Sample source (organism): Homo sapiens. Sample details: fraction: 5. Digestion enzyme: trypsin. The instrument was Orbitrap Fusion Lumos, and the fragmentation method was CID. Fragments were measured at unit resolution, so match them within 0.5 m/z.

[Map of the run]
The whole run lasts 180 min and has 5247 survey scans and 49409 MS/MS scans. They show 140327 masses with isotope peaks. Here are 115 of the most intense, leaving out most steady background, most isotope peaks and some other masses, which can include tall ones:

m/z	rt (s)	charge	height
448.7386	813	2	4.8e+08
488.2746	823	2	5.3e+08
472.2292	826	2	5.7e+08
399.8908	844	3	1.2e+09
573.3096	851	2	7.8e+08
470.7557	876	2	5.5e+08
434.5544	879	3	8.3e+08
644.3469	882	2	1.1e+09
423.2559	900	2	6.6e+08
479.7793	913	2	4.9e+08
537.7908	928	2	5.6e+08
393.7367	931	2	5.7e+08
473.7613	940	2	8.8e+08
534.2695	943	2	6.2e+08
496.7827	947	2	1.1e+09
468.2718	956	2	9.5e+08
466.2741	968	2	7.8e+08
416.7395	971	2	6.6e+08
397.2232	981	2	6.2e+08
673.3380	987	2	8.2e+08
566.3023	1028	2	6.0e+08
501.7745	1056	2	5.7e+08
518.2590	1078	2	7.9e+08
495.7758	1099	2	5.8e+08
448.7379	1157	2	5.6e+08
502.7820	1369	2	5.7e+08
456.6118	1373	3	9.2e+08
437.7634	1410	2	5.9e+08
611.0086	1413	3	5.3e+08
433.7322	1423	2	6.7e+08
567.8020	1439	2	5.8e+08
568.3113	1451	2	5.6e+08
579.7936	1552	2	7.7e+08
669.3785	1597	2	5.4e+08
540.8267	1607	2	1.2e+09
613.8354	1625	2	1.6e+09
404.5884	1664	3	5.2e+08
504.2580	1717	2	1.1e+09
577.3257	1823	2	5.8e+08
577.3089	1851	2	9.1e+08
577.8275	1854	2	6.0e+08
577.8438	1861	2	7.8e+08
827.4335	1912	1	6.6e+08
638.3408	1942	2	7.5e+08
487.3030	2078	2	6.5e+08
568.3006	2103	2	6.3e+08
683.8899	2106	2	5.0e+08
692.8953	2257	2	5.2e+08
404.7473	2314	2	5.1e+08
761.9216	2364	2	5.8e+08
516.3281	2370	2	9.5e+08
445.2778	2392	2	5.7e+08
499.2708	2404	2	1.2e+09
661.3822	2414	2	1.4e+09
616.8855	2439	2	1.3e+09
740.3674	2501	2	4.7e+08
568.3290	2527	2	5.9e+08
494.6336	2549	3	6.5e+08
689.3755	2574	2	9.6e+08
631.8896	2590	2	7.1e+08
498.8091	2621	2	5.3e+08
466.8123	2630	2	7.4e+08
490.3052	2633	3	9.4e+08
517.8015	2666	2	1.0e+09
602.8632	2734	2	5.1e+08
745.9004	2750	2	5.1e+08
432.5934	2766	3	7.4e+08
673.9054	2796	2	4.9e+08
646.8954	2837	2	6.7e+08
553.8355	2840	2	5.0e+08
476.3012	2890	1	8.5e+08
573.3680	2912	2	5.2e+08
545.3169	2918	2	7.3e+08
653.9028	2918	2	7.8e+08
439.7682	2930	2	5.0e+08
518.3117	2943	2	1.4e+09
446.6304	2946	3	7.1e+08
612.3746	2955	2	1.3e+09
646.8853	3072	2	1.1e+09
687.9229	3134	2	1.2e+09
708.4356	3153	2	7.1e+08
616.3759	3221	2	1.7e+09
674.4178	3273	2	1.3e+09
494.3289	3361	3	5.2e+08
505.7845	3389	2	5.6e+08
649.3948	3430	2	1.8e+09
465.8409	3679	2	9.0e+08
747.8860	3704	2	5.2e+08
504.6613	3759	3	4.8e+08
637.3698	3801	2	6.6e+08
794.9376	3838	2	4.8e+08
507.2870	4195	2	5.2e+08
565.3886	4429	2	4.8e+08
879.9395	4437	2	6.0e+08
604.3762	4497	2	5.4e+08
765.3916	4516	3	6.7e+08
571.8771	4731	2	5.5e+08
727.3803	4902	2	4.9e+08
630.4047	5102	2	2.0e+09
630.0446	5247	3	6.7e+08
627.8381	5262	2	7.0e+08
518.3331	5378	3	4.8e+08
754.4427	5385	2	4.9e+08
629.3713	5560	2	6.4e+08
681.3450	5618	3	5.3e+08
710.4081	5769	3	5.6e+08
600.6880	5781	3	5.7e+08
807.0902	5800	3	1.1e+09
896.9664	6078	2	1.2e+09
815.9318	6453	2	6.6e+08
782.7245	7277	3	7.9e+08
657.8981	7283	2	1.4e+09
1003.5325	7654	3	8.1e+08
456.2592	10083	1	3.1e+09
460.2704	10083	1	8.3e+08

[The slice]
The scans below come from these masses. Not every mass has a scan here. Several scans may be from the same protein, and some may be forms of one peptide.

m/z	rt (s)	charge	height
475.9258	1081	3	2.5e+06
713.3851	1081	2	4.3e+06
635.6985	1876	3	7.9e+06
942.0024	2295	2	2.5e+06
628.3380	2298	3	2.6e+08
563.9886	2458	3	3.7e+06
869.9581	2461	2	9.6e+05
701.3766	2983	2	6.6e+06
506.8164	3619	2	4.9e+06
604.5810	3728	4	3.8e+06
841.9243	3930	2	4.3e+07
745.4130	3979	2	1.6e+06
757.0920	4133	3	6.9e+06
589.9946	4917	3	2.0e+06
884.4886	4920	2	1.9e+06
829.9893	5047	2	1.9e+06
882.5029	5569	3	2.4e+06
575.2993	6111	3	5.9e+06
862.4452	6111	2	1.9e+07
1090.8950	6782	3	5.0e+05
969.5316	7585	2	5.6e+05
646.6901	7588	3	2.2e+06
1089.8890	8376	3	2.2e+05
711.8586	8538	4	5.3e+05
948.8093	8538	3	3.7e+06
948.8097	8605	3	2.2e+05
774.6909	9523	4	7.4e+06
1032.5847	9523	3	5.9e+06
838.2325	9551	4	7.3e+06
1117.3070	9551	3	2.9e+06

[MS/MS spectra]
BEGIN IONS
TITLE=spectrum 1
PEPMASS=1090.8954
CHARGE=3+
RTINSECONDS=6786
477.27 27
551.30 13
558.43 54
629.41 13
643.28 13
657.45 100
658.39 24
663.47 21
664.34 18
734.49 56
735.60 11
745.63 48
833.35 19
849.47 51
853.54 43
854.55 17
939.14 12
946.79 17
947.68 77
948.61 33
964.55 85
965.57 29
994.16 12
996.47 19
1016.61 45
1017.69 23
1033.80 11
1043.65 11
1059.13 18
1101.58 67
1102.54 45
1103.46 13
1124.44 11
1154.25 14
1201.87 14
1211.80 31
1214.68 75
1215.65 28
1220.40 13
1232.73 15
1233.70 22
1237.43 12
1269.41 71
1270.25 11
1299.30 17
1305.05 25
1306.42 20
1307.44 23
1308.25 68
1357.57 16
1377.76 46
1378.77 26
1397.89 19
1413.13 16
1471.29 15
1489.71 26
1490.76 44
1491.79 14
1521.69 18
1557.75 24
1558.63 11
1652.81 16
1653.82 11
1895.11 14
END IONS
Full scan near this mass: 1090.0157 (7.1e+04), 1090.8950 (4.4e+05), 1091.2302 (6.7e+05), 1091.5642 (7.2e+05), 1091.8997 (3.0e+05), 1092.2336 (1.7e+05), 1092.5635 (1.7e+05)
Peptide candidates:
- [+229.1629]-TVQVPVYSEQEYQLYLHDDAWTK[+229.1629] - secure, 99%
Ion assignments: y_2 = 477.27 | y_7²⁺ = 551.30 | b_3 = 558.43 | a_4 = 629.41 | b_4 = 657.45 | b_4+i = 658.39 | y_3 = 663.47 | y_4 = 734.49 | y_4+i = 735.60 | b_11²⁺ = 745.63 | y_5 = 849.47 | b_6 = 853.54 | b_6+i = 854.55 | b_14²⁺ = 947.68 | y_6 = 964.55 | y_6+i = 965.57 | b_7 = 1016.61 | b_7+i = 1017.69 | y_7 = 1101.58 | y_7+i = 1102.54 | b_17²⁺ = 1154.25 | b_18²⁺ = 1211.80 | y_8 = 1214.68 | b_9 = 1232.73 | b_19²⁺ = 1269.41 | b_20²⁺ = 1305.05 | y_20²⁺ = 1357.57 | y_9 = 1377.76 | y_9+i = 1378.77 | b_21²⁺ = 1397.89 | b_11 = 1489.71 | y_10 = 1490.76 | y_10+i = 1491.79 | b_12 = 1652.81 | b_12+i = 1653.82

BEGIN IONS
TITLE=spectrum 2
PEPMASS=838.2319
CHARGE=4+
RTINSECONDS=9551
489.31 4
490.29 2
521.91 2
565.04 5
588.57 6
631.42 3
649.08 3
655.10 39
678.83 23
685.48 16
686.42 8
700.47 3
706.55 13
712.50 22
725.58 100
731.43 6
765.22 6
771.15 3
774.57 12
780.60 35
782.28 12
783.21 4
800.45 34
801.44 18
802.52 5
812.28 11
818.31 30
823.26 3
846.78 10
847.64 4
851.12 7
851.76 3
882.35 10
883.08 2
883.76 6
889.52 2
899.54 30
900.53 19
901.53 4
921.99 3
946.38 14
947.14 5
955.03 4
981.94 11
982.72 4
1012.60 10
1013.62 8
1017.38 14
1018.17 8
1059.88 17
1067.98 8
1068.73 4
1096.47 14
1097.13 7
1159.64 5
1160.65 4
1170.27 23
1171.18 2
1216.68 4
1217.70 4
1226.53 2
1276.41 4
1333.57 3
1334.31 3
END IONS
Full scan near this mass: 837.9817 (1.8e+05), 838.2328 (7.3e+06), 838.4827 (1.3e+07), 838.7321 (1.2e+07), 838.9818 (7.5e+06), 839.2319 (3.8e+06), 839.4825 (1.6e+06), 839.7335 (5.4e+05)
Peptide candidates:
- [+229.1629]-IGLVRPGTALELLEAQAATGFIVDPVSNLR - secure, 99%
Ion assignments: y_4 = 489.31 | y_5 = 588.57 | y_6 = 685.48 | y_6+i = 686.42 | b_12²⁺ = 725.58 | b_13²⁺ = 782.28 | y_7 = 800.45 | y_7+i = 801.44 | b_14²⁺ = 846.78 | b_15²⁺ = 882.35 | y_8 = 899.54 | y_8+i = 900.53 | b_16²⁺ = 946.38 | b_17²⁺ = 981.94 | y_9 = 1012.60 | y_9+i = 1013.62 | b_18²⁺ = 1017.38 | b_19²⁺ = 1067.98 | b_20²⁺ = 1096.47 | y_10 = 1159.64 | y_10+i = 1160.65 | y_11 = 1216.68 | b_22²⁺ = 1226.53 | b_24²⁺ = 1333.57

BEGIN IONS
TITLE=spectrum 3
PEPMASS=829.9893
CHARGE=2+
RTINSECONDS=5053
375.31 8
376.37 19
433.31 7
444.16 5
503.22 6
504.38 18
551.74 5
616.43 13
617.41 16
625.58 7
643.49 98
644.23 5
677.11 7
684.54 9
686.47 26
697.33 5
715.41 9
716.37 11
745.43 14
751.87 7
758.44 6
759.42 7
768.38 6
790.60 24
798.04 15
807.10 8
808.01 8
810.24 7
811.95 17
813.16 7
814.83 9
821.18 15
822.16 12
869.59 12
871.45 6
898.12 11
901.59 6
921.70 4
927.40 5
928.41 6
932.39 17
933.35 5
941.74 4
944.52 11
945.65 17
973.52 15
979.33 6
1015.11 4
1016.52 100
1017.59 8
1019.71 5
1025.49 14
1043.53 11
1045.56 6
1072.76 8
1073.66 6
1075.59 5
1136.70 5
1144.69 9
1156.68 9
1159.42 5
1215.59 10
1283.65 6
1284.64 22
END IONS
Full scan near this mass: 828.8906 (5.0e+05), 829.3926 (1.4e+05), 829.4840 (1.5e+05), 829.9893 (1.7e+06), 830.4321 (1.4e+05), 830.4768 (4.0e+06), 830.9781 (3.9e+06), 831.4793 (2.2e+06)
Peptide candidates:
- [+229.1629]-TILESQDPLGK[+229.1629] - secure, 99%
Ion assignments: y_1 = 376.37 | y_2 = 433.31 | y_4 = 643.49 | b_4 = 686.47 | a_5 = 745.43 | y_5 = 758.44 | p-H2O²⁺ = 821.18 | y_6-NH3 = 869.59 | b_6 = 901.59 | y_7 = 973.52 | b_7 = 1016.52 | b_7+i = 1017.59 | y_9 = 1215.59 | b_10 = 1283.65

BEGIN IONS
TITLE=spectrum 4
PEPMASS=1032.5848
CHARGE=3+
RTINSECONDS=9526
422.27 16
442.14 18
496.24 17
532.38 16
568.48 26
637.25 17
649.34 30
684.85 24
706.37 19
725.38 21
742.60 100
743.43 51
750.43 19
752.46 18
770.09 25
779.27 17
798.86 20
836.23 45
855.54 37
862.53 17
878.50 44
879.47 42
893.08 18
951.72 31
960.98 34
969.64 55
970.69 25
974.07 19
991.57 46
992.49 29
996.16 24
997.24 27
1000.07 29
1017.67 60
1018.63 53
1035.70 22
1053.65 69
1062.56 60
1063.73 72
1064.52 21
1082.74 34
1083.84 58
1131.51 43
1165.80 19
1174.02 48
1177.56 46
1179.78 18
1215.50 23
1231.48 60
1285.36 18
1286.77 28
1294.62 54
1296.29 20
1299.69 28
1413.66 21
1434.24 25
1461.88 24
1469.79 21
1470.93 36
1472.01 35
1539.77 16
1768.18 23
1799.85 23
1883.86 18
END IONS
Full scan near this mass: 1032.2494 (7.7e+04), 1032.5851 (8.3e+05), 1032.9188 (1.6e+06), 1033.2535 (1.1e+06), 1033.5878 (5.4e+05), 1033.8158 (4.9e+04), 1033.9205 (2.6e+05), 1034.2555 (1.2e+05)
Peptide candidates:
- [+229.1629]-DYELQLASYTSGLETLLNIPIK[+229.1629]R - secure, 99%
Ion assignments: b_6²⁺ = 496.24 | y_2 = 532.38 | b_3 = 637.25 | y_4 = 742.60 | y_4+i = 743.43 | b_4 = 750.43 | y_11²⁺ = 770.09 | b_12²⁺ = 779.27 | y_12²⁺ = 798.86 | b_13²⁺ = 836.23 | y_5 = 855.54 | b_5 = 878.50 | y_6 = 969.64 | y_6+i = 970.69 | y_15²⁺ = 974.07 | b_6 = 991.57 | b_6+i = 992.49 | y_16²⁺ = 1017.67 | b_7 = 1062.56 | y_7 = 1082.74 | y_19²⁺ = 1174.02 | b_19²⁺ = 1177.56 | y_21²⁺ or b_9-H2O = 1294.62 | b_10 = 1413.66 | b_12-H2O = 1539.77 | b_14 = 1799.85

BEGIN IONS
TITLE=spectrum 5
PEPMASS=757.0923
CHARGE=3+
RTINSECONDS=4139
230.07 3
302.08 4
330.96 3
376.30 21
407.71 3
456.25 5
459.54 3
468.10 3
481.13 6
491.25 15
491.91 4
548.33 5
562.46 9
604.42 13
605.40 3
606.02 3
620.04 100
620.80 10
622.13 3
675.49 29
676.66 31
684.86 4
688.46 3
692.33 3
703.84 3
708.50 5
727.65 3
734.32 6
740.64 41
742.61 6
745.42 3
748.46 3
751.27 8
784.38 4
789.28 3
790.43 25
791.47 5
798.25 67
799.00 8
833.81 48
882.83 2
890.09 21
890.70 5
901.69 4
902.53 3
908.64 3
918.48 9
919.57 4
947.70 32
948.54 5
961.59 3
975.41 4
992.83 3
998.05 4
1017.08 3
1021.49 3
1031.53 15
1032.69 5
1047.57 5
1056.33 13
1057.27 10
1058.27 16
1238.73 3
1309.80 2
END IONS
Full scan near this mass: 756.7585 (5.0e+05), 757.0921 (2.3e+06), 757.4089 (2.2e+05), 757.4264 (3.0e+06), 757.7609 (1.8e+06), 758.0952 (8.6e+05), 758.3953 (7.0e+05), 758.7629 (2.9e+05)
Peptide candidates:
- [+229.1629]-K[+229.1629]TGSQYDIQDAIDK[+229.1629] - secure, 99%
Ion assignments: y_1 = 376.30 | y_2 = 491.25 | b_6²⁺ = 562.46 | y_3 = 604.42 | y_3+i = 605.40 | b_7²⁺ = 620.04 | y_4 = 675.49 | b_8²⁺ = 676.66 | b_2 = 688.46 | b_9²⁺ = 740.64 | b_3 = 745.42 | y_5 = 790.43 | b_10²⁺ = 798.25 | b_11²⁺ = 833.81 | b_12²⁺ = 890.09 | y_6 = 918.48 | y_6+i = 919.57 | b_13²⁺ = 947.70 | y_7 = 1031.53 | y_7+i = 1032.69 | b_7 = 1238.73 | y_9 = 1309.80

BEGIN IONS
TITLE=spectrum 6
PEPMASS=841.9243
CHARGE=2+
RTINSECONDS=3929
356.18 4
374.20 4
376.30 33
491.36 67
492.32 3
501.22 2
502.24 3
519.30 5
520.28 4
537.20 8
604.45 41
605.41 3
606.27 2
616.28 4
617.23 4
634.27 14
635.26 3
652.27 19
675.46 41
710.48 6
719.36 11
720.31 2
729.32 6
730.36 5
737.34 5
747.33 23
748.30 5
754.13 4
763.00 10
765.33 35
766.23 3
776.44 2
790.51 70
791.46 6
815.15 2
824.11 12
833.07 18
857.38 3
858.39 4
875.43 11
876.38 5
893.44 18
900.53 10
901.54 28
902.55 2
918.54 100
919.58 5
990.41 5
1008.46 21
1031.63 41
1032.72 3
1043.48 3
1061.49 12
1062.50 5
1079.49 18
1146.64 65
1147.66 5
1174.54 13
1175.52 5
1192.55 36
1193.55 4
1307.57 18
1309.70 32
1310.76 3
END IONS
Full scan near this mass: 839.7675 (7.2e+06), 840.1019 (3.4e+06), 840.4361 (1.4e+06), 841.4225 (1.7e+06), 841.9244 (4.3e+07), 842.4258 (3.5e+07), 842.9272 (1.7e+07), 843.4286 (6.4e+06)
Relative to scan 5, the neutral mass is about 586.42 Da lighter. Recurring here: that scan's y_1, y_2, y_3, y_4, y_5, y_6, y_7 and y_9. Shifted by that mass: that scan's b_7 to 652.27 (b_6 here).
Peptide candidates:
- TGSQYDIQDAIDK[+229.1629] - secure, 99%
Ion assignments: b_4-H2O = 356.18 | b_4 = 374.20 | y_1 = 376.30 | y_2 = 491.36 | y_2+i = 492.32 | b_5-H2O = 519.30 | b_5 = 537.20 | y_3 = 604.45 | y_3+i = 605.41 | b_6-H2O = 634.27 | b_6 = 652.27 | y_4 = 675.46 | y_10²⁺ = 719.36 | a_7 = 737.34 | b_7-H2O = 747.33 | y_11²⁺ = 763.00 | b_7 = 765.33 | b_7+i = 766.23 | y_5 = 790.51 | p-H2O²⁺ = 833.07 | b_8-H2O = 875.43 | b_8 = 893.44 | y_6-H2O = 900.53 | y_6-NH3 = 901.54 | y_6-NH3+i = 902.55 | y_6 = 918.54 | y_6+i = 919.58 | b_9-H2O = 990.41 | b_9 = 1008.46 | y_7 = 1031.63 | y_7+i = 1032.72 | b_10-H2O = 1061.49 | b_10 = 1079.49 | y_8 = 1146.64 | y_8+i = 1147.66 | b_11-H2O = 1174.54 | b_11 = 1192.55 | b_11+i = 1193.55 | b_12 = 1307.57 | y_9 = 1309.70 | y_9+i = 1310.76

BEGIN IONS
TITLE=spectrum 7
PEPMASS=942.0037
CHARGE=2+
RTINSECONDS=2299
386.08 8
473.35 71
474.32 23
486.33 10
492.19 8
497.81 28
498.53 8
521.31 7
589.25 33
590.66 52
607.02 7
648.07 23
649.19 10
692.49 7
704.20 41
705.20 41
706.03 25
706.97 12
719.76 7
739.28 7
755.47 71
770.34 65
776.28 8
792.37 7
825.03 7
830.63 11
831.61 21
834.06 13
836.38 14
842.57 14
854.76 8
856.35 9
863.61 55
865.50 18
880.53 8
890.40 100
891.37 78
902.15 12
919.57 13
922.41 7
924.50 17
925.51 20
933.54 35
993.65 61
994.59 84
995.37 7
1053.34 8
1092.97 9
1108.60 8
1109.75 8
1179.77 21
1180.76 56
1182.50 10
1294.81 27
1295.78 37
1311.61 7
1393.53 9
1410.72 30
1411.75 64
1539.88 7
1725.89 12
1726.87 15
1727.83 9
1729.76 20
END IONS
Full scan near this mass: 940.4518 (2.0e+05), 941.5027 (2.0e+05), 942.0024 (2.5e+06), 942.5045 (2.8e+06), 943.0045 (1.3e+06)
Peptide candidates:
- [+229.1629]-DEDDADYK[+229.1629]PK[+229.1629] - secure, 99%
Ion assignments: y_2 = 473.35 | b_2 = 474.32 | b_3 = 589.25 | y_6²⁺ = 590.66 | y_7²⁺ = 648.07 | b_4 = 704.20 | y_9²⁺ = 770.34 | y_3 = 830.63 | b_6 = 890.40 | y_4 = 993.65 | b_7 = 1053.34 | y_5 = 1108.60 | y_6 = 1179.77 | y_7 = 1294.81 | b_8 = 1410.72

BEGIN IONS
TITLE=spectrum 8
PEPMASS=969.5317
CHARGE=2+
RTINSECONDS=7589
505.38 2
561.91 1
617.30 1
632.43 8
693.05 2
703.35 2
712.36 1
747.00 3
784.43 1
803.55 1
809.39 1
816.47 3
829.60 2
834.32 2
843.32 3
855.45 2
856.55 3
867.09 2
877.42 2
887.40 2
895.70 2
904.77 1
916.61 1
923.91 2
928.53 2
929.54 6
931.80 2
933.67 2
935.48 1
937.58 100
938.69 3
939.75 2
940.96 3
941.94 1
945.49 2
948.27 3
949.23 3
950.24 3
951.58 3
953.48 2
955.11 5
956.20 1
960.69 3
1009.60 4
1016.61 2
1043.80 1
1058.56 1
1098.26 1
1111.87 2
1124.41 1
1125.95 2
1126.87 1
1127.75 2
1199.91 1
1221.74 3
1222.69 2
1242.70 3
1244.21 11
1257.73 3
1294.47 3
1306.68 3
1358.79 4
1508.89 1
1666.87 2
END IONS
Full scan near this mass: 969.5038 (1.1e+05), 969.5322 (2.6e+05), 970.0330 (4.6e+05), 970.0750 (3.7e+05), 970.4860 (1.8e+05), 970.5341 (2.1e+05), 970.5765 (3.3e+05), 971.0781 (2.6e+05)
Peptide candidates:
- [+229.1629]-SLSDALISLQM[+15.9949]VYPR - probable, 90%
Ion assignments: y_8²⁺ = 505.38 | b_4 = 632.43 | b_5 = 703.35 | y_6 = 809.39 | b_6 = 816.47 | b_7 = 929.54 | p-H2O²⁺ = 960.69 | y_8 = 1009.60 | b_8 = 1016.61 | b_10 = 1257.73 | y_11 = 1306.68 | b_13 = 1666.87

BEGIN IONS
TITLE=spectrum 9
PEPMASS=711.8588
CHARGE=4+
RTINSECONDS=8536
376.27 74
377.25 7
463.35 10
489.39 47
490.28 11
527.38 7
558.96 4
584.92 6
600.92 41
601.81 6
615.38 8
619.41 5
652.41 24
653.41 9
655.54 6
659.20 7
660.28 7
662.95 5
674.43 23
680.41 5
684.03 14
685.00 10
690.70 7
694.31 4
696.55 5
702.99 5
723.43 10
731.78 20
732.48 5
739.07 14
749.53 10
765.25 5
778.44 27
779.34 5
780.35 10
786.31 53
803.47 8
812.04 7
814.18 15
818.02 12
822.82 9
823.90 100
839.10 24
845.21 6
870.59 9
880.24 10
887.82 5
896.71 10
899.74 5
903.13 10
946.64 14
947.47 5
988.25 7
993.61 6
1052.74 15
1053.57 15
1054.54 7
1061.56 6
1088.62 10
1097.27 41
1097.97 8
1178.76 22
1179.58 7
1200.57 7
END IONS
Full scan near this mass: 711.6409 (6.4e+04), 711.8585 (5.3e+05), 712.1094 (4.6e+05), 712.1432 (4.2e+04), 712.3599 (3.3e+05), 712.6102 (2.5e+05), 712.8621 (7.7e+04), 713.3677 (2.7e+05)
Peptide candidates:
- [+229.1629]-ENAAYFQFFEEAQSTEAYLK[+229.1629] - secure, 99%
Ion assignments: y_1 = 376.27 | y_1+i = 377.25 | b_6²⁺ = 463.35 | y_2 = 489.39 | y_2+i = 490.28 | y_8²⁺ = 584.92 | b_8²⁺ = 600.92 | b_4 = 615.38 | y_3 = 652.41 | y_3+i = 653.41 | b_9²⁺ = 674.43 | y_4 = 723.43 | b_10²⁺ = 739.07 | y_11²⁺ = 749.53 | b_5 = 778.44 | b_5+i = 779.34 | b_11²⁺ = 803.47 | y_12²⁺ = 822.82 | b_12²⁺ = 839.10 | y_13²⁺ = 896.71 | b_13²⁺ = 903.13 | b_14²⁺ = 946.64 | b_16-H2O²⁺ = 1052.74 | b_16²⁺ = 1061.56 | b_17²⁺ = 1097.27 | b_18²⁺ = 1178.76 | b_8 = 1200.57

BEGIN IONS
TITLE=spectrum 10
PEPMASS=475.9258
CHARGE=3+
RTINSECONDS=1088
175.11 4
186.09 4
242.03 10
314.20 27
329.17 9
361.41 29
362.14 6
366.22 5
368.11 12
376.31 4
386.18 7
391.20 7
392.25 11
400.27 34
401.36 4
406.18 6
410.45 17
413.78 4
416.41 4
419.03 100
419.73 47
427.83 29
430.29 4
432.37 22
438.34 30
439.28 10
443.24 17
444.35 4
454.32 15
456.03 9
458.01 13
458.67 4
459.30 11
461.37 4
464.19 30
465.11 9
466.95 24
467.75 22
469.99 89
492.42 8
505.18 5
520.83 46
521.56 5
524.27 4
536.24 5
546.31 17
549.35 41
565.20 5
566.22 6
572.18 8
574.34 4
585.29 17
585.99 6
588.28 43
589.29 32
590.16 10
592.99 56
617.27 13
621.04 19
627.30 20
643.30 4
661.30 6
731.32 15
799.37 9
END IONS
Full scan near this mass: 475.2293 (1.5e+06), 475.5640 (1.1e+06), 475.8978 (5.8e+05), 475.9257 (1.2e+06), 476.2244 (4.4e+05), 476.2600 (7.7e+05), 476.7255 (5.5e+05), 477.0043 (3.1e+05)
Peptide candidates:
- [+42.0106]-AQSGGEARPGPK[+229.1629] - secure, 99%
Ion assignments: b_2 = 242.03 | b_3 = 329.17 | b_4-H2O = 368.11 | y_1 = 376.31 | b_4 = 386.18 | b_8²⁺ = 400.27 | y_6²⁺ = 427.83 | b_5 = 443.24 | b_5+i = 444.35 | p-H2O³⁺ = 469.99 | y_7²⁺ = 492.42 | y_8²⁺ = 520.83 | y_9²⁺ = 549.35 | b_6 = 572.18 | y_10²⁺ = 592.99 | y_4 = 627.30 | b_7 = 643.30 | b_8 = 799.37

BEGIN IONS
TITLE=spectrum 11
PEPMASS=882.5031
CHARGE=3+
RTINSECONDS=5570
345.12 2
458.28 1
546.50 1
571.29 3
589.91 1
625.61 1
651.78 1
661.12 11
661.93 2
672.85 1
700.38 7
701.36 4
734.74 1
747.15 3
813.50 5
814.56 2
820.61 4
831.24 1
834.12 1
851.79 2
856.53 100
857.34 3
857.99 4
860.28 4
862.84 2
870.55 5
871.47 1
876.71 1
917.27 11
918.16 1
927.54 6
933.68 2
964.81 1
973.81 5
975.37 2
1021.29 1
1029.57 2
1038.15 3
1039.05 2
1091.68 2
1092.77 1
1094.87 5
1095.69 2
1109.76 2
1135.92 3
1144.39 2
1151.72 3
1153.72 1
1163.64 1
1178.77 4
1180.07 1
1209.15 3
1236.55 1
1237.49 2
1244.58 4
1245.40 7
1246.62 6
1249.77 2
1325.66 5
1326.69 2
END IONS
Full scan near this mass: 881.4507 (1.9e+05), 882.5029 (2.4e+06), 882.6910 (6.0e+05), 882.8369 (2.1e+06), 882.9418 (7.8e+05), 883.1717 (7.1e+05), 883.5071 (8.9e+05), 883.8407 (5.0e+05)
Peptide candidates:
- [+229.1629]-DILELGGPEGDAASGTISK[+229.1629]K[+229.1629] - secure, 99%
Ion assignments: b_3 = 571.29 | y_9²⁺ = 661.12 | b_4 = 700.38 | b_4+i = 701.36 | y_11²⁺ = 747.15 | b_5 = 813.50 | b_5+i = 814.56 | y_3 = 820.61 | b_16²⁺ = 856.53 | y_13²⁺ = 860.28 | b_6 = 870.55 | b_6+i = 871.47 | y_15²⁺ = 917.27 | b_7 = 927.54 | y_16²⁺ = 973.81 | y_17²⁺ = 1038.15 | y_18²⁺ = 1094.87 | b_19²⁺ = 1135.92 | y_7 = 1178.77 | b_11 = 1325.66 | b_11+i = 1326.69

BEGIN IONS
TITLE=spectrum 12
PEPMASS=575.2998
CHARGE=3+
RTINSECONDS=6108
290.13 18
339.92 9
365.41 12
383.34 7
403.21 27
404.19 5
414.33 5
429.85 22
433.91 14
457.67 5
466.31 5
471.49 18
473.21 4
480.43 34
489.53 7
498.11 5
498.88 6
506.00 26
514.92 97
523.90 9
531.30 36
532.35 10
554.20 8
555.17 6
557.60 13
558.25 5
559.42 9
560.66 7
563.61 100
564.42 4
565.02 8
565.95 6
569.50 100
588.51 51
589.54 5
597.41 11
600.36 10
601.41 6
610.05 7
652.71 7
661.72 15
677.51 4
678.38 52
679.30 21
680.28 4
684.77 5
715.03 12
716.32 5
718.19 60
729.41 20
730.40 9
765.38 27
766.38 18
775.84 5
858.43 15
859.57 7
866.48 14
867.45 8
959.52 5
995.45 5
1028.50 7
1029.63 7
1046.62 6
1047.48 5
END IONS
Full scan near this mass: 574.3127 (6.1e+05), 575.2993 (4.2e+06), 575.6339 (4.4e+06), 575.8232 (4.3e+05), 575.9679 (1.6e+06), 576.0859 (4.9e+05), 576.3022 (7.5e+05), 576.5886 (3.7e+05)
Peptide candidates:
- [+229.1629]-ALWEETSFQLDR - secure, 99%
Ion assignments: y_2 = 290.13 | y_5²⁺ = 339.92 | b_4²⁺ = 365.41 | y_6²⁺ = 383.34 | y_3 = 403.21 | y_3+i = 404.19 | b_2 = 414.33 | b_5²⁺ = 429.85 | y_7²⁺ = 433.91 | b_6-H2O²⁺ = 471.49 | b_6²⁺ = 480.43 | b_7-H2O²⁺ = 514.92 | b_7²⁺ = 523.90 | y_4 = 531.30 | y_4+i = 532.35 | p-H2O³⁺ = 569.50 | b_8-H2O²⁺ = 588.51 | b_8²⁺ = 597.41 | b_3 = 600.36 | b_9²⁺ = 661.72 | y_5 = 678.38 | y_5+i = 679.30 | b_10²⁺ = 718.19 | b_4 = 729.41 | b_4+i = 730.40 | y_6 = 765.38 | b_5 = 858.43 | b_5+i = 859.57 | y_7 = 866.48 | y_7+i = 867.45 | b_6 = 959.52 | y_8 = 995.45 | b_7-H2O = 1028.50 | b_7 = 1046.62

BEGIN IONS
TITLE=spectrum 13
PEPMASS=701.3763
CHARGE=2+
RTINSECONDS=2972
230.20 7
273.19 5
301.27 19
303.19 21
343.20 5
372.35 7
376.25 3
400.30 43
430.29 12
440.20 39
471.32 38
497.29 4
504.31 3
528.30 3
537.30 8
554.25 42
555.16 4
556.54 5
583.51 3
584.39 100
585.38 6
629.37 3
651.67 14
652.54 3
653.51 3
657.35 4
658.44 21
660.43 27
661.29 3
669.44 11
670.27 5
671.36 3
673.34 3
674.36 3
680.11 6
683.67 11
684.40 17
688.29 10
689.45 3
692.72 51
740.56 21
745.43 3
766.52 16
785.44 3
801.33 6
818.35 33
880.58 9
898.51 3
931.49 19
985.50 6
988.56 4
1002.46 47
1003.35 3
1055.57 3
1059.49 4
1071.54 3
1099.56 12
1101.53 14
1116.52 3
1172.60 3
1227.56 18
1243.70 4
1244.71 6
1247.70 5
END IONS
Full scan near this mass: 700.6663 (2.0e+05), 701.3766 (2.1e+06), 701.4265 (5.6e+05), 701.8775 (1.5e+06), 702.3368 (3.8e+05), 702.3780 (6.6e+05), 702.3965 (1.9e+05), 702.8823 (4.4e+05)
Peptide candidates: none found

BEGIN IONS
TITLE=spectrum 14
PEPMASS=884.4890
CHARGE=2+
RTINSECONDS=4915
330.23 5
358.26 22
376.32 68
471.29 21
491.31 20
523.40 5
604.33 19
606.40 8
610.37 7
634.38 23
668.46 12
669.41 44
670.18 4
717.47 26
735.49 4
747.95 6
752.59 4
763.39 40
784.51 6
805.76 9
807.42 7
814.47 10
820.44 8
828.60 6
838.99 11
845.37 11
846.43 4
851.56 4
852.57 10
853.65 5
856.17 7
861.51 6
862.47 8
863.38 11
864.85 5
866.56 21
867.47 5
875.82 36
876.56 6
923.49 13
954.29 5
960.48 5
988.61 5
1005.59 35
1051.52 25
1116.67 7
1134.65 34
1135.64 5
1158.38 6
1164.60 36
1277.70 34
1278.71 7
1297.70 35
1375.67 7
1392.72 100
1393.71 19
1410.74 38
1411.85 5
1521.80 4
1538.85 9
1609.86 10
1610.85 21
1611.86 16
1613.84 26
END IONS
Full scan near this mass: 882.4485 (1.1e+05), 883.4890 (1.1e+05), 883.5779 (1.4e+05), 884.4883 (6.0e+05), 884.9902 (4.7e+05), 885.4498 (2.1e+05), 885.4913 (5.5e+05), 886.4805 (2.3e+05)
Peptide candidates:
- [+229.1629]-QLYEC[+57.0215]QLIDK[+229.1629] - secure, 99%
Ion assignments: a_1 = 330.23 | b_1 = 358.26 | y_1 = 376.32 | b_2 = 471.29 | y_2 = 491.31 | y_3 = 604.33 | a_3 = 606.40 | b_3 = 634.38 | y_4 = 717.47 | a_4 = 735.49 | b_4 = 763.39 | y_5-NH3 = 828.60 | y_5 = 845.37 | y_5+i = 846.43 | p-H2O²⁺ = 875.82 | b_5 = 923.49 | y_6-NH3 = 988.61 | y_6 = 1005.59 | b_6 = 1051.52 | y_7-H2O = 1116.67 | y_7 = 1134.65 | y_7+i = 1135.64 | b_7 = 1164.60 | b_8 = 1277.70 | b_8+i = 1278.71 | y_8 = 1297.70 | b_9-NH3 = 1375.67 | b_9 = 1392.72 | y_9 = 1410.74 | y_9+i = 1411.85

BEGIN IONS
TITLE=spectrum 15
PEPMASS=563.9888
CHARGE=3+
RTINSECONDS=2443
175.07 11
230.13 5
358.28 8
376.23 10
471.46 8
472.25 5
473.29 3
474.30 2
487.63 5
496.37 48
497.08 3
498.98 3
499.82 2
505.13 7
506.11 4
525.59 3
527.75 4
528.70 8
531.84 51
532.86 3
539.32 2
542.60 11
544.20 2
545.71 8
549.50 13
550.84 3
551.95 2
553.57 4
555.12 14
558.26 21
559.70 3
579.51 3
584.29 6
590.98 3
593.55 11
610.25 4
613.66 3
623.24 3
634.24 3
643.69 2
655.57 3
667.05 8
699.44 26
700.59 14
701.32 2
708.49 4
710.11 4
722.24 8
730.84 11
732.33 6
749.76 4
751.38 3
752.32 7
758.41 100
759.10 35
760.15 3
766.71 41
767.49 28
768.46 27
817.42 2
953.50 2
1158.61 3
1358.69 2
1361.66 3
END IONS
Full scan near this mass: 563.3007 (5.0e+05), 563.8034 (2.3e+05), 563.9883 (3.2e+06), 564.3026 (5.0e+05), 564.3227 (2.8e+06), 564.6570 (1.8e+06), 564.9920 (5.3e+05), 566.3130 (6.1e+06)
Peptide candidates:
- [+229.1629]-QLIDK[+229.1629]ETNDR - secure, 99%
Ion assignments: y_1 = 175.07 | b_1 = 358.28 | b_2 = 471.46 | y_6²⁺ = 496.37 | y_4 = 505.13 | b_5²⁺ = 528.70 | p-H2O³⁺ = 558.26 | b_6²⁺ = 593.55 | y_8²⁺ = 610.25 | y_5 = 634.24 | y_9²⁺ = 667.05 | b_4 = 699.44 | b_4+i = 700.59 | b_9²⁺ = 758.41

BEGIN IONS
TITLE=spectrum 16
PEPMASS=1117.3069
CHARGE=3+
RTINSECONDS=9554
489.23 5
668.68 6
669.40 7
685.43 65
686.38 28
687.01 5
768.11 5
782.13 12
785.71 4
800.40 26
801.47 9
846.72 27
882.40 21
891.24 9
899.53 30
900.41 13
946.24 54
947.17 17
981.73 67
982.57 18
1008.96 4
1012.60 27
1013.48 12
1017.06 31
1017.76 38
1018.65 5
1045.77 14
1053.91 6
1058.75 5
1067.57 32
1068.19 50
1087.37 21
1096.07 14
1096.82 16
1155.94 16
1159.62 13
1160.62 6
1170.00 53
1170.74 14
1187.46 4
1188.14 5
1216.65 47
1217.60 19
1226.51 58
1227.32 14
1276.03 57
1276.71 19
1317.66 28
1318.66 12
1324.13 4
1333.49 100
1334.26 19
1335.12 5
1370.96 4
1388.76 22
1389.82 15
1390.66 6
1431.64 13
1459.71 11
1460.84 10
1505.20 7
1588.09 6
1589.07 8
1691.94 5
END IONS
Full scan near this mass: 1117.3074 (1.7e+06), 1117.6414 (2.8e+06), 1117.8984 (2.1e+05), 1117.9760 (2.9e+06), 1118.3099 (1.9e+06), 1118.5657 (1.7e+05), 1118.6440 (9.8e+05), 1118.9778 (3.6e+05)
Same neutral mass as scan 2, in a different charge state and at about the same time. Shared peaks include scan 2's b_24²⁺, y_4, y_6, y_7, y_8, y_9, y_10 and y_11.
Peptide candidates:
- [+229.1629]-IGLVRPGTALELLEAQAATGFIVDPVSNLR - secure, 99%
Ion assignments: y_4 = 489.23 | b_11²⁺ = 669.40 | y_6 = 685.43 | y_6+i = 686.38 | b_13²⁺ = 782.13 | y_7 = 800.40 | y_7+i = 801.47 | b_14²⁺ = 846.72 | b_15²⁺ or y_8-NH3 = 882.40 | y_8 = 899.53 | y_8+i = 900.41 | b_16²⁺ = 946.24 | b_17²⁺ = 981.73 | y_9 = 1012.60 | y_9+i = 1013.48 | b_18²⁺ = 1017.06 | b_19-H2O²⁺ = 1058.75 | b_19²⁺ = 1067.57 | b_20-H2O²⁺ = 1087.37 | b_20²⁺ = 1096.07 | y_10 = 1159.62 | y_10+i = 1160.62 | b_21²⁺ = 1170.00 | y_11 = 1216.65 | y_11+i = 1217.60 | b_22²⁺ = 1226.51 | b_23²⁺ = 1276.03 | y_12 = 1317.66 | y_12+i = 1318.66 | b_24²⁺ = 1333.49 | y_13 = 1388.76 | y_13+i = 1389.82 | b_26²⁺ = 1431.64 | y_14 = 1459.71 | y_14+i = 1460.84 | b_14 = 1691.94

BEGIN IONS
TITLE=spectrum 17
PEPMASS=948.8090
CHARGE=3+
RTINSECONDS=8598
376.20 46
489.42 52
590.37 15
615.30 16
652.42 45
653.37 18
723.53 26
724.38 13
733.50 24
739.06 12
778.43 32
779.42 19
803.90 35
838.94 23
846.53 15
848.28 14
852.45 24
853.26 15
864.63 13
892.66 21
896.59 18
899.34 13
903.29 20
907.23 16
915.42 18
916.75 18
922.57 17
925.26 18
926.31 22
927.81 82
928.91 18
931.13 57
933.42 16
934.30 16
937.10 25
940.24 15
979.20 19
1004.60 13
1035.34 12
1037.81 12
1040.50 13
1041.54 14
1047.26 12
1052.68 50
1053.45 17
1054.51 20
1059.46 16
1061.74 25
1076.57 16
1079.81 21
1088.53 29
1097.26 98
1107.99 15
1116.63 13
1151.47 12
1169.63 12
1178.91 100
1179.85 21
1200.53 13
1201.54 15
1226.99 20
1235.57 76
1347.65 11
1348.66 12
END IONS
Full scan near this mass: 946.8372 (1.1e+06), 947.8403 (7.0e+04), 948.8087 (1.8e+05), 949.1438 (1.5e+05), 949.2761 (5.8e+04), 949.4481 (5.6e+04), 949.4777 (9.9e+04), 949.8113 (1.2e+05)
The same neutral mass as scan 9, in a different charge state. The peaks in common include scan 9's b_16²⁺, b_17²⁺, b_18²⁺, y_1, y_2, y_3, y_4 and y_13²⁺.
Peptide candidates:
- [+229.1629]-ENAAYFQFFEEAQSTEAYLK[+229.1629] - secure, 99%
Ion assignments: y_1 = 376.20 | y_2 = 489.42 | b_4 = 615.30 | y_3 = 652.42 | y_3+i = 653.37 | y_4 = 723.53 | y_4+i = 724.38 | b_10²⁺ = 739.06 | b_5 = 778.43 | b_5+i = 779.42 | b_12²⁺ = 838.94 | y_5 = 852.45 | y_5+i = 853.26 | y_13²⁺ = 896.59 | b_13²⁺ = 903.29 | y_7 = 1040.50 | b_16-H2O²⁺ = 1052.68 | b_16²⁺ = 1061.74 | b_17²⁺ = 1097.26 | b_18-H2O²⁺ = 1169.63 | b_18²⁺ = 1178.91 | b_8 = 1200.53 | b_19²⁺ = 1235.57 | b_9 = 1347.65 | b_9+i = 1348.66

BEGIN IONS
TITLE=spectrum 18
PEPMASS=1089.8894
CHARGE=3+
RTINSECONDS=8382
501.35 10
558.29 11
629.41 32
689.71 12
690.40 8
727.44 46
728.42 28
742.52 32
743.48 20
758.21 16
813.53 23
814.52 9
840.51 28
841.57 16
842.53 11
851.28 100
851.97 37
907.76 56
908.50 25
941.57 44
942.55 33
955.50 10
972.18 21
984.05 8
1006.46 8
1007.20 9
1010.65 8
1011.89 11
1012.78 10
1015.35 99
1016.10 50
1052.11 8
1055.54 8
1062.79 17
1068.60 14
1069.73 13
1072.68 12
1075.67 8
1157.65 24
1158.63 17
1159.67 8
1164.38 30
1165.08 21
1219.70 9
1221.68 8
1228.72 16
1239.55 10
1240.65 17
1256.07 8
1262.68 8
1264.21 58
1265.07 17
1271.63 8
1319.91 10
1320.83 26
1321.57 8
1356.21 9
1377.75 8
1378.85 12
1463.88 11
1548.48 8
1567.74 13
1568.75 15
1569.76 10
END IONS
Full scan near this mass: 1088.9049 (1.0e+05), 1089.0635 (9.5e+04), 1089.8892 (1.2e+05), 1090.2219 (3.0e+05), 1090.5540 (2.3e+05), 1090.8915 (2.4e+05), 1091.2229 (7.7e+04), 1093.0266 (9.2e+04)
Peptide candidates:
- [+229.1629]-LGGTALAQC[+47.9847]FSQLGEHPPDLDLPENLVR - probable, 90%
Ion assignments: y_4 = 501.35 | b_4 = 558.29 | b_5 = 629.41 | y_6 = 727.44 | y_6+i = 728.42 | b_6 = 742.52 | y_13²⁺ = 758.21 | b_7 = 813.53 | b_7+i = 814.52 | y_7 = 840.51 | y_7+i = 841.57 | y_15²⁺ = 851.28 | y_16²⁺ = 907.76 | b_8 = 941.57 | b_8+i = 942.55 | y_8 = 955.50 | y_18²⁺ = 1015.35 | y_9 = 1068.60 | b_9-NH3 = 1075.67 | y_20²⁺ = 1164.38 | b_10-H2O = 1221.68 | b_10 = 1239.55 | b_22²⁺ = 1271.63 | b_23²⁺ = 1319.91 | y_12 = 1377.75 | b_13 = 1567.74 | b_13+i = 1568.75

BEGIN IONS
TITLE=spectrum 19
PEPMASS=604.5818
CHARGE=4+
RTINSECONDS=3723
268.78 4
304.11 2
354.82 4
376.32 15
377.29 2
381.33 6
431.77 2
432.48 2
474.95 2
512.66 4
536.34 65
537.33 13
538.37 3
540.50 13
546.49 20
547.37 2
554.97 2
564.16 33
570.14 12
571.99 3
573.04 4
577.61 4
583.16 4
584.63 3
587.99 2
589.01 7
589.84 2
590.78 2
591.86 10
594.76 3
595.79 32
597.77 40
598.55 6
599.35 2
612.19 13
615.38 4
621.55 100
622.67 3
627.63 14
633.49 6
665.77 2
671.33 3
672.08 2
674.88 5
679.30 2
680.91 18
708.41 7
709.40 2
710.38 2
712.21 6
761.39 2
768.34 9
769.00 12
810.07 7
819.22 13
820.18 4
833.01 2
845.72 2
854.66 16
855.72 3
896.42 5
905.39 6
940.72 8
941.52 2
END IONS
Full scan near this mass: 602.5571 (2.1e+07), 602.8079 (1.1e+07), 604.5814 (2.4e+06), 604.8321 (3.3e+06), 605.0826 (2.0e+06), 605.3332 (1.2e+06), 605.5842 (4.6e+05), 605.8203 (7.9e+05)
Peptide candidates:
- [+229.1629]-ETHSVDRLPSALTATAC[+57.0215]K[+229.1629] - secure, 99%
Ion assignments: y_1 = 376.32 | y_1+i = 377.29 | y_2 = 536.34 | y_2+i = 537.33 | b_13³⁺ = 546.49 | b_14³⁺ = 570.14 | b_16³⁺ = 627.63 | y_4 = 708.41 | y_4+i = 709.40 | b_12²⁺ = 768.34 | b_13²⁺ = 819.22 | b_14²⁺ = 854.66 | b_16²⁺ = 940.72

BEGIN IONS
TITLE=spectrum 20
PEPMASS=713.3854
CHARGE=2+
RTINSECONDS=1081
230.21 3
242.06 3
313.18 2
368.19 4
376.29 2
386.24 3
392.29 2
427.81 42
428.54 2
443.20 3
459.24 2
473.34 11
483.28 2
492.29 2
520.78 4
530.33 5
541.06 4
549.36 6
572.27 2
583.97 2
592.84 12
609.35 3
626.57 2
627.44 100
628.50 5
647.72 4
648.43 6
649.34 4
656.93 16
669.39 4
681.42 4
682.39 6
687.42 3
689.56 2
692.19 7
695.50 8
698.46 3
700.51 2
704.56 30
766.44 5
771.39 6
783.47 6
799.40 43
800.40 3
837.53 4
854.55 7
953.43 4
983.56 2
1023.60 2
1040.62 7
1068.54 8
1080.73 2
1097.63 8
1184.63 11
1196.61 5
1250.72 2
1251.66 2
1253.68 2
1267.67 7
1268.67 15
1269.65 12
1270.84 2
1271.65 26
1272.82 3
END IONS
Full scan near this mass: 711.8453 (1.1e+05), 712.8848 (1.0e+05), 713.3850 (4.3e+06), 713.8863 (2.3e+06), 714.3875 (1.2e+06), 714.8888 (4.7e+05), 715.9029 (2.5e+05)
Same neutral mass as scan 10, in a different charge state and at about the same time. The peaks in common include scan 10's b_8, y_1, y_4, y_6²⁺, y_7²⁺, y_8²⁺, y_9²⁺ and y_10²⁺.
Peptide candidates:
- [+42.0106]-AQSGGEARPGPK[+229.1629] - secure, 99%
Ion assignments: b_2 = 242.06 | b_4-H2O = 368.19 | y_1 = 376.29 | b_4 = 386.24 | y_6²⁺ = 427.81 | b_5 = 443.20 | y_2 = 473.34 | y_7²⁺ = 492.29 | y_8²⁺ = 520.78 | y_3 = 530.33 | y_9²⁺ = 549.36 | b_6 = 572.27 | y_10²⁺ = 592.84 | y_4-H2O = 609.35 | y_4 = 627.44 | y_4+i = 628.50 | y_11²⁺ = 656.93 | p-H2O²⁺ = 704.56 | y_5-NH3 = 766.44 | a_8 = 771.39 | y_5 = 783.47 | b_8 = 799.40 | b_8+i = 800.40 | y_6-NH3 = 837.53 | y_6 = 854.55 | b_10 = 953.43 | y_7 = 983.56 | y_8-NH3 = 1023.60 | y_8 = 1040.62 | y_9 = 1097.63 | y_10 = 1184.63

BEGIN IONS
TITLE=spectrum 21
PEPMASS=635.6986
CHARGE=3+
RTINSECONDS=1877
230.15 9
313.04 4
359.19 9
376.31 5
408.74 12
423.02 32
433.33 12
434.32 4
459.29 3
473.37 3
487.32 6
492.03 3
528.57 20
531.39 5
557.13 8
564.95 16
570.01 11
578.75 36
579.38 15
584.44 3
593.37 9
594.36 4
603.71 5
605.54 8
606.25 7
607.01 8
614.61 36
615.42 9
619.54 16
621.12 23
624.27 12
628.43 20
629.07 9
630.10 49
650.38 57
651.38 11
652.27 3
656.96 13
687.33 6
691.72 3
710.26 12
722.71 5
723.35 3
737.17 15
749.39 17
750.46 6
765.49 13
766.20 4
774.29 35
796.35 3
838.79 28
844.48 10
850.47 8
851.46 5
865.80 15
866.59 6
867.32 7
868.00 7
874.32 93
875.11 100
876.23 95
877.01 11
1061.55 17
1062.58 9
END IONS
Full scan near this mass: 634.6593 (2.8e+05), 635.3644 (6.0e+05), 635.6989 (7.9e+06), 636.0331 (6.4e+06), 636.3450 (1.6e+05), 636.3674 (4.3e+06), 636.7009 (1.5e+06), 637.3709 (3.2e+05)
Peptide candidates:
- [+229.1629]-EQK[+229.1629]PNTVGC[+57.0215]GK[+229.1629] - secure, 99%
Ion assignments: b_1 = 359.19 | y_1 = 376.31 | b_3²⁺ = 423.02 | y_2 = 433.33 | y_2+i = 434.32 | a_2 = 459.29 | b_2 = 487.32 | b_5²⁺ = 528.57 | y_8²⁺ = 531.39 | b_6-H2O²⁺ = 570.01 | b_6²⁺ = 578.75 | y_3 = 593.37 | y_3+i = 594.36 | b_7-H2O²⁺ = 619.54 | b_7²⁺ = 628.43 | p-H2O³⁺ = 630.10 | y_4 = 650.38 | y_4+i = 651.38 | b_8²⁺ = 656.96 | y_9²⁺ = 710.26 | b_9²⁺ = 737.17 | y_5 = 749.39 | y_5+i = 750.46 | y_10²⁺ = 774.29 | b_3 = 844.48 | y_6 = 850.47 | y_6+i = 851.46 | y_8 = 1061.55 | y_8+i = 1062.58

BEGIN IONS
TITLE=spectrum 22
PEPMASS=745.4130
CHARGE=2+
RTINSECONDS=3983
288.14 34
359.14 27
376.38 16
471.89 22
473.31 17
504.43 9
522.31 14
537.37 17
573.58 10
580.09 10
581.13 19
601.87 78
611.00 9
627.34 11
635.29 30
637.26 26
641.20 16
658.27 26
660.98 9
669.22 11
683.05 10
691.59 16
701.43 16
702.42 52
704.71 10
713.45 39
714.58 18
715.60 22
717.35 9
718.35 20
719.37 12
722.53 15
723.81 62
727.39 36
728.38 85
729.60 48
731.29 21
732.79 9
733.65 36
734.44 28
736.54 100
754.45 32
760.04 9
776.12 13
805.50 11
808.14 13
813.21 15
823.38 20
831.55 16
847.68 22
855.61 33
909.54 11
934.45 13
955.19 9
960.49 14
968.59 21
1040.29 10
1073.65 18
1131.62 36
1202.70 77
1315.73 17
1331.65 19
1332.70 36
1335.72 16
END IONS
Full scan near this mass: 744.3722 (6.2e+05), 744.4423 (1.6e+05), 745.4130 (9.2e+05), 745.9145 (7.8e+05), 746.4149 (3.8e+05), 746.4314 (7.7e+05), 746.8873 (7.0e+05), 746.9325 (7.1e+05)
Peptide candidates:
- [+229.1629]-EYLTSHLEIR - secure, 99%
Ion assignments: y_2 = 288.14 | b_1 = 359.14 | b_2-H2O = 504.43 | b_2 = 522.31 | b_8²⁺ = 601.87 | b_3 = 635.29 | b_4-H2O = 718.35 | b_4-H2O+i = 719.37 | y_6 = 754.45 | b_5-H2O = 805.50 | b_5 = 823.38 | y_7 = 855.61 | b_6 = 960.49 | y_8 = 968.59 | b_7 = 1073.65 | y_9 = 1131.62 | b_8 = 1202.70 | b_9 = 1315.73

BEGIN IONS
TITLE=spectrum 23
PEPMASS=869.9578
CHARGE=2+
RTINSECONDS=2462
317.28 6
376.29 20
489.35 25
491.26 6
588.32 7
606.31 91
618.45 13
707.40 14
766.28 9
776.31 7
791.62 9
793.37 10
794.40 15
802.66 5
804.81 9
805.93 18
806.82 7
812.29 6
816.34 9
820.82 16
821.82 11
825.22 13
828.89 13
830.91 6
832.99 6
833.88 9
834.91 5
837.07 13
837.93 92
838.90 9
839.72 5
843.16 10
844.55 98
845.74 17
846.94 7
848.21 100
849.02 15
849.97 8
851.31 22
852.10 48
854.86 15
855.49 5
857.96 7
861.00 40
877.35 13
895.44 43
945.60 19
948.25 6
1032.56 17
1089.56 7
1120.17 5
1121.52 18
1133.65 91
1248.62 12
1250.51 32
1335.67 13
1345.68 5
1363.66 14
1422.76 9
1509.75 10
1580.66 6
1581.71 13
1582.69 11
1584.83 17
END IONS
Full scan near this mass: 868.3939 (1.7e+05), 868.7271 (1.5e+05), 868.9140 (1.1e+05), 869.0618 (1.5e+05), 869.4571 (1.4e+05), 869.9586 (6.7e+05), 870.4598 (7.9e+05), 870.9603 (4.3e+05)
Peptide candidates:
- [+229.1629]-SSSDTSTPEELK[+229.1629] - secure, 99%
Ion assignments: b_1 = 317.28 | y_1 or a_2 = 376.29 | y_2 = 489.35 | b_3 = 491.26 | b_4-H2O = 588.32 | b_4 = 606.31 | y_3 = 618.45 | b_5 = 707.40 | b_6-H2O = 776.31 | b_6 = 794.40 | y_5 = 844.55 | y_5+i = 845.74 | p-H2O²⁺ = 861.00 | b_7-H2O = 877.35 | b_7 = 895.44 | y_6 = 945.60 | y_7 = 1032.56 | b_9 = 1121.52 | y_8 = 1133.65 | y_9 = 1248.62 | b_10 = 1250.51 | y_10 = 1335.67 | b_11-H2O = 1345.68 | b_11 = 1363.66 | y_11 = 1422.76

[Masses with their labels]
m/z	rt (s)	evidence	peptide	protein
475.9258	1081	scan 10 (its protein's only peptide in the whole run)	[+42.0106]-AQSGGEARPGPK[+229.1629]	LARP6 (rests on one peptide)
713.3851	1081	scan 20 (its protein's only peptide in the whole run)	[+42.0106]-AQSGGEARPGPK[+229.1629]	LARP6 (rests on one peptide)
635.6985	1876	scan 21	[+229.1629]-EQK[+229.1629]PNTVGC[+57.0215]GK[+229.1629]	LARP4B
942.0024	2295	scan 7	[+229.1629]-DEDDADYK[+229.1629]PK[+229.1629]	TOP1
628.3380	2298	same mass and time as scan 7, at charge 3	[+229.1629]-DEDDADYK[+229.1629]PK[+229.1629]	TOP1
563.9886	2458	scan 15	[+229.1629]-QLIDK[+229.1629]ETNDR	DSP
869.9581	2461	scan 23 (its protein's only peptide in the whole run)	[+229.1629]-SSSDTSTPEELK[+229.1629]	BTBD8 (rests on one peptide)
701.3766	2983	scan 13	unlabelled	-
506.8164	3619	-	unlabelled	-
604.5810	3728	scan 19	[+229.1629]-ETHSVDRLPSALTATAC[+57.0215]K[+229.1629]	LARP4B
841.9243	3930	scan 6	TGSQYDIQDAIDK[+229.1629]	DSP
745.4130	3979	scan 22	[+229.1629]-EYLTSHLEIR	NCKAP1
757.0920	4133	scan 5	[+229.1629]-K[+229.1629]TGSQYDIQDAIDK[+229.1629]	DSP
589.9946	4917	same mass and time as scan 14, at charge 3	[+229.1629]-QLYEC[+57.0215]QLIDK[+229.1629]	DSP
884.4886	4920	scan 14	[+229.1629]-QLYEC[+57.0215]QLIDK[+229.1629]	DSP
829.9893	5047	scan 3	[+229.1629]-TILESQDPLGK[+229.1629]	PUSL1
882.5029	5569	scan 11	[+229.1629]-DILELGGPEGDAASGTISK[+229.1629]K[+229.1629]	DMAP1
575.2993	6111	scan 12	[+229.1629]-ALWEETSFQLDR	PFAS
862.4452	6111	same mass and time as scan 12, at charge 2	[+229.1629]-ALWEETSFQLDR	PFAS
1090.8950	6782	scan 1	[+229.1629]-TVQVPVYSEQEYQLYLHDDAWTK[+229.1629]	DMAP1
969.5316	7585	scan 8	[+229.1629]-SLSDALISLQM[+15.9949]VYPR	NCKAP1
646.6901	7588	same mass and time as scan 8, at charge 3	[+229.1629]-SLSDALISLQM[+15.9949]VYPR	NCKAP1
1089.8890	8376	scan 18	[+229.1629]-LGGTALAQC[+47.9847]FSQLGEHPPDLDLPENLVR	PFAS
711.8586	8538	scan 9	[+229.1629]-ENAAYFQFFEEAQSTEAYLK[+229.1629]	DSP
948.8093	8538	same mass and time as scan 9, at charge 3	[+229.1629]-ENAAYFQFFEEAQSTEAYLK[+229.1629]	DSP
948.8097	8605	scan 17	[+229.1629]-ENAAYFQFFEEAQSTEAYLK[+229.1629]	DSP
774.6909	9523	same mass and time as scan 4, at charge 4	[+229.1629]-DYELQLASYTSGLETLLNIPIK[+229.1629]R	DSP
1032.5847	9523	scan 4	[+229.1629]-DYELQLASYTSGLETLLNIPIK[+229.1629]R	DSP
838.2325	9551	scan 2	[+229.1629]-IGLVRPGTALELLEAQAATGFIVDPVSNLR	DSP
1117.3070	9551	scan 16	[+229.1629]-IGLVRPGTALELLEAQAATGFIVDPVSNLR	DSP

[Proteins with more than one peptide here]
- Scans 1 and 11: 2 peptides of DNA methyltransferase 1-associated protein 1 (DMAP1, Q9NPF5). These scans cover residues 9-28 and 132-154 of its 467 residues.
- Scans 2, 4, 5, 6, 9, 14, 15, 16 and 17: 7 peptides of Desmoplakin (DSP, P15924). These scans cover residues 374-393, 960-982, 1488-1497, 1979-1988, 2280-2309 and 2523-2536 of its 2871 residues.
- Scans 8 and 22: 2 peptides of Nck-associated protein 1 (NCKAP1, Q9Y2A7). These scans cover residues 202-216 and 706-715 of its 1128 residues.
- Scans 12 and 18: 2 peptides of Phosphoribosylformylglycinamidine synthase (PFAS, O15067). These scans cover residues 863-890 and 1009-1020 of its 1338 residues.
- Scans 19 and 21: 2 peptides of La-related protein 4B (LARP4B, Q92615). These scans cover residues 617-634 and 671-681 of its 738 residues.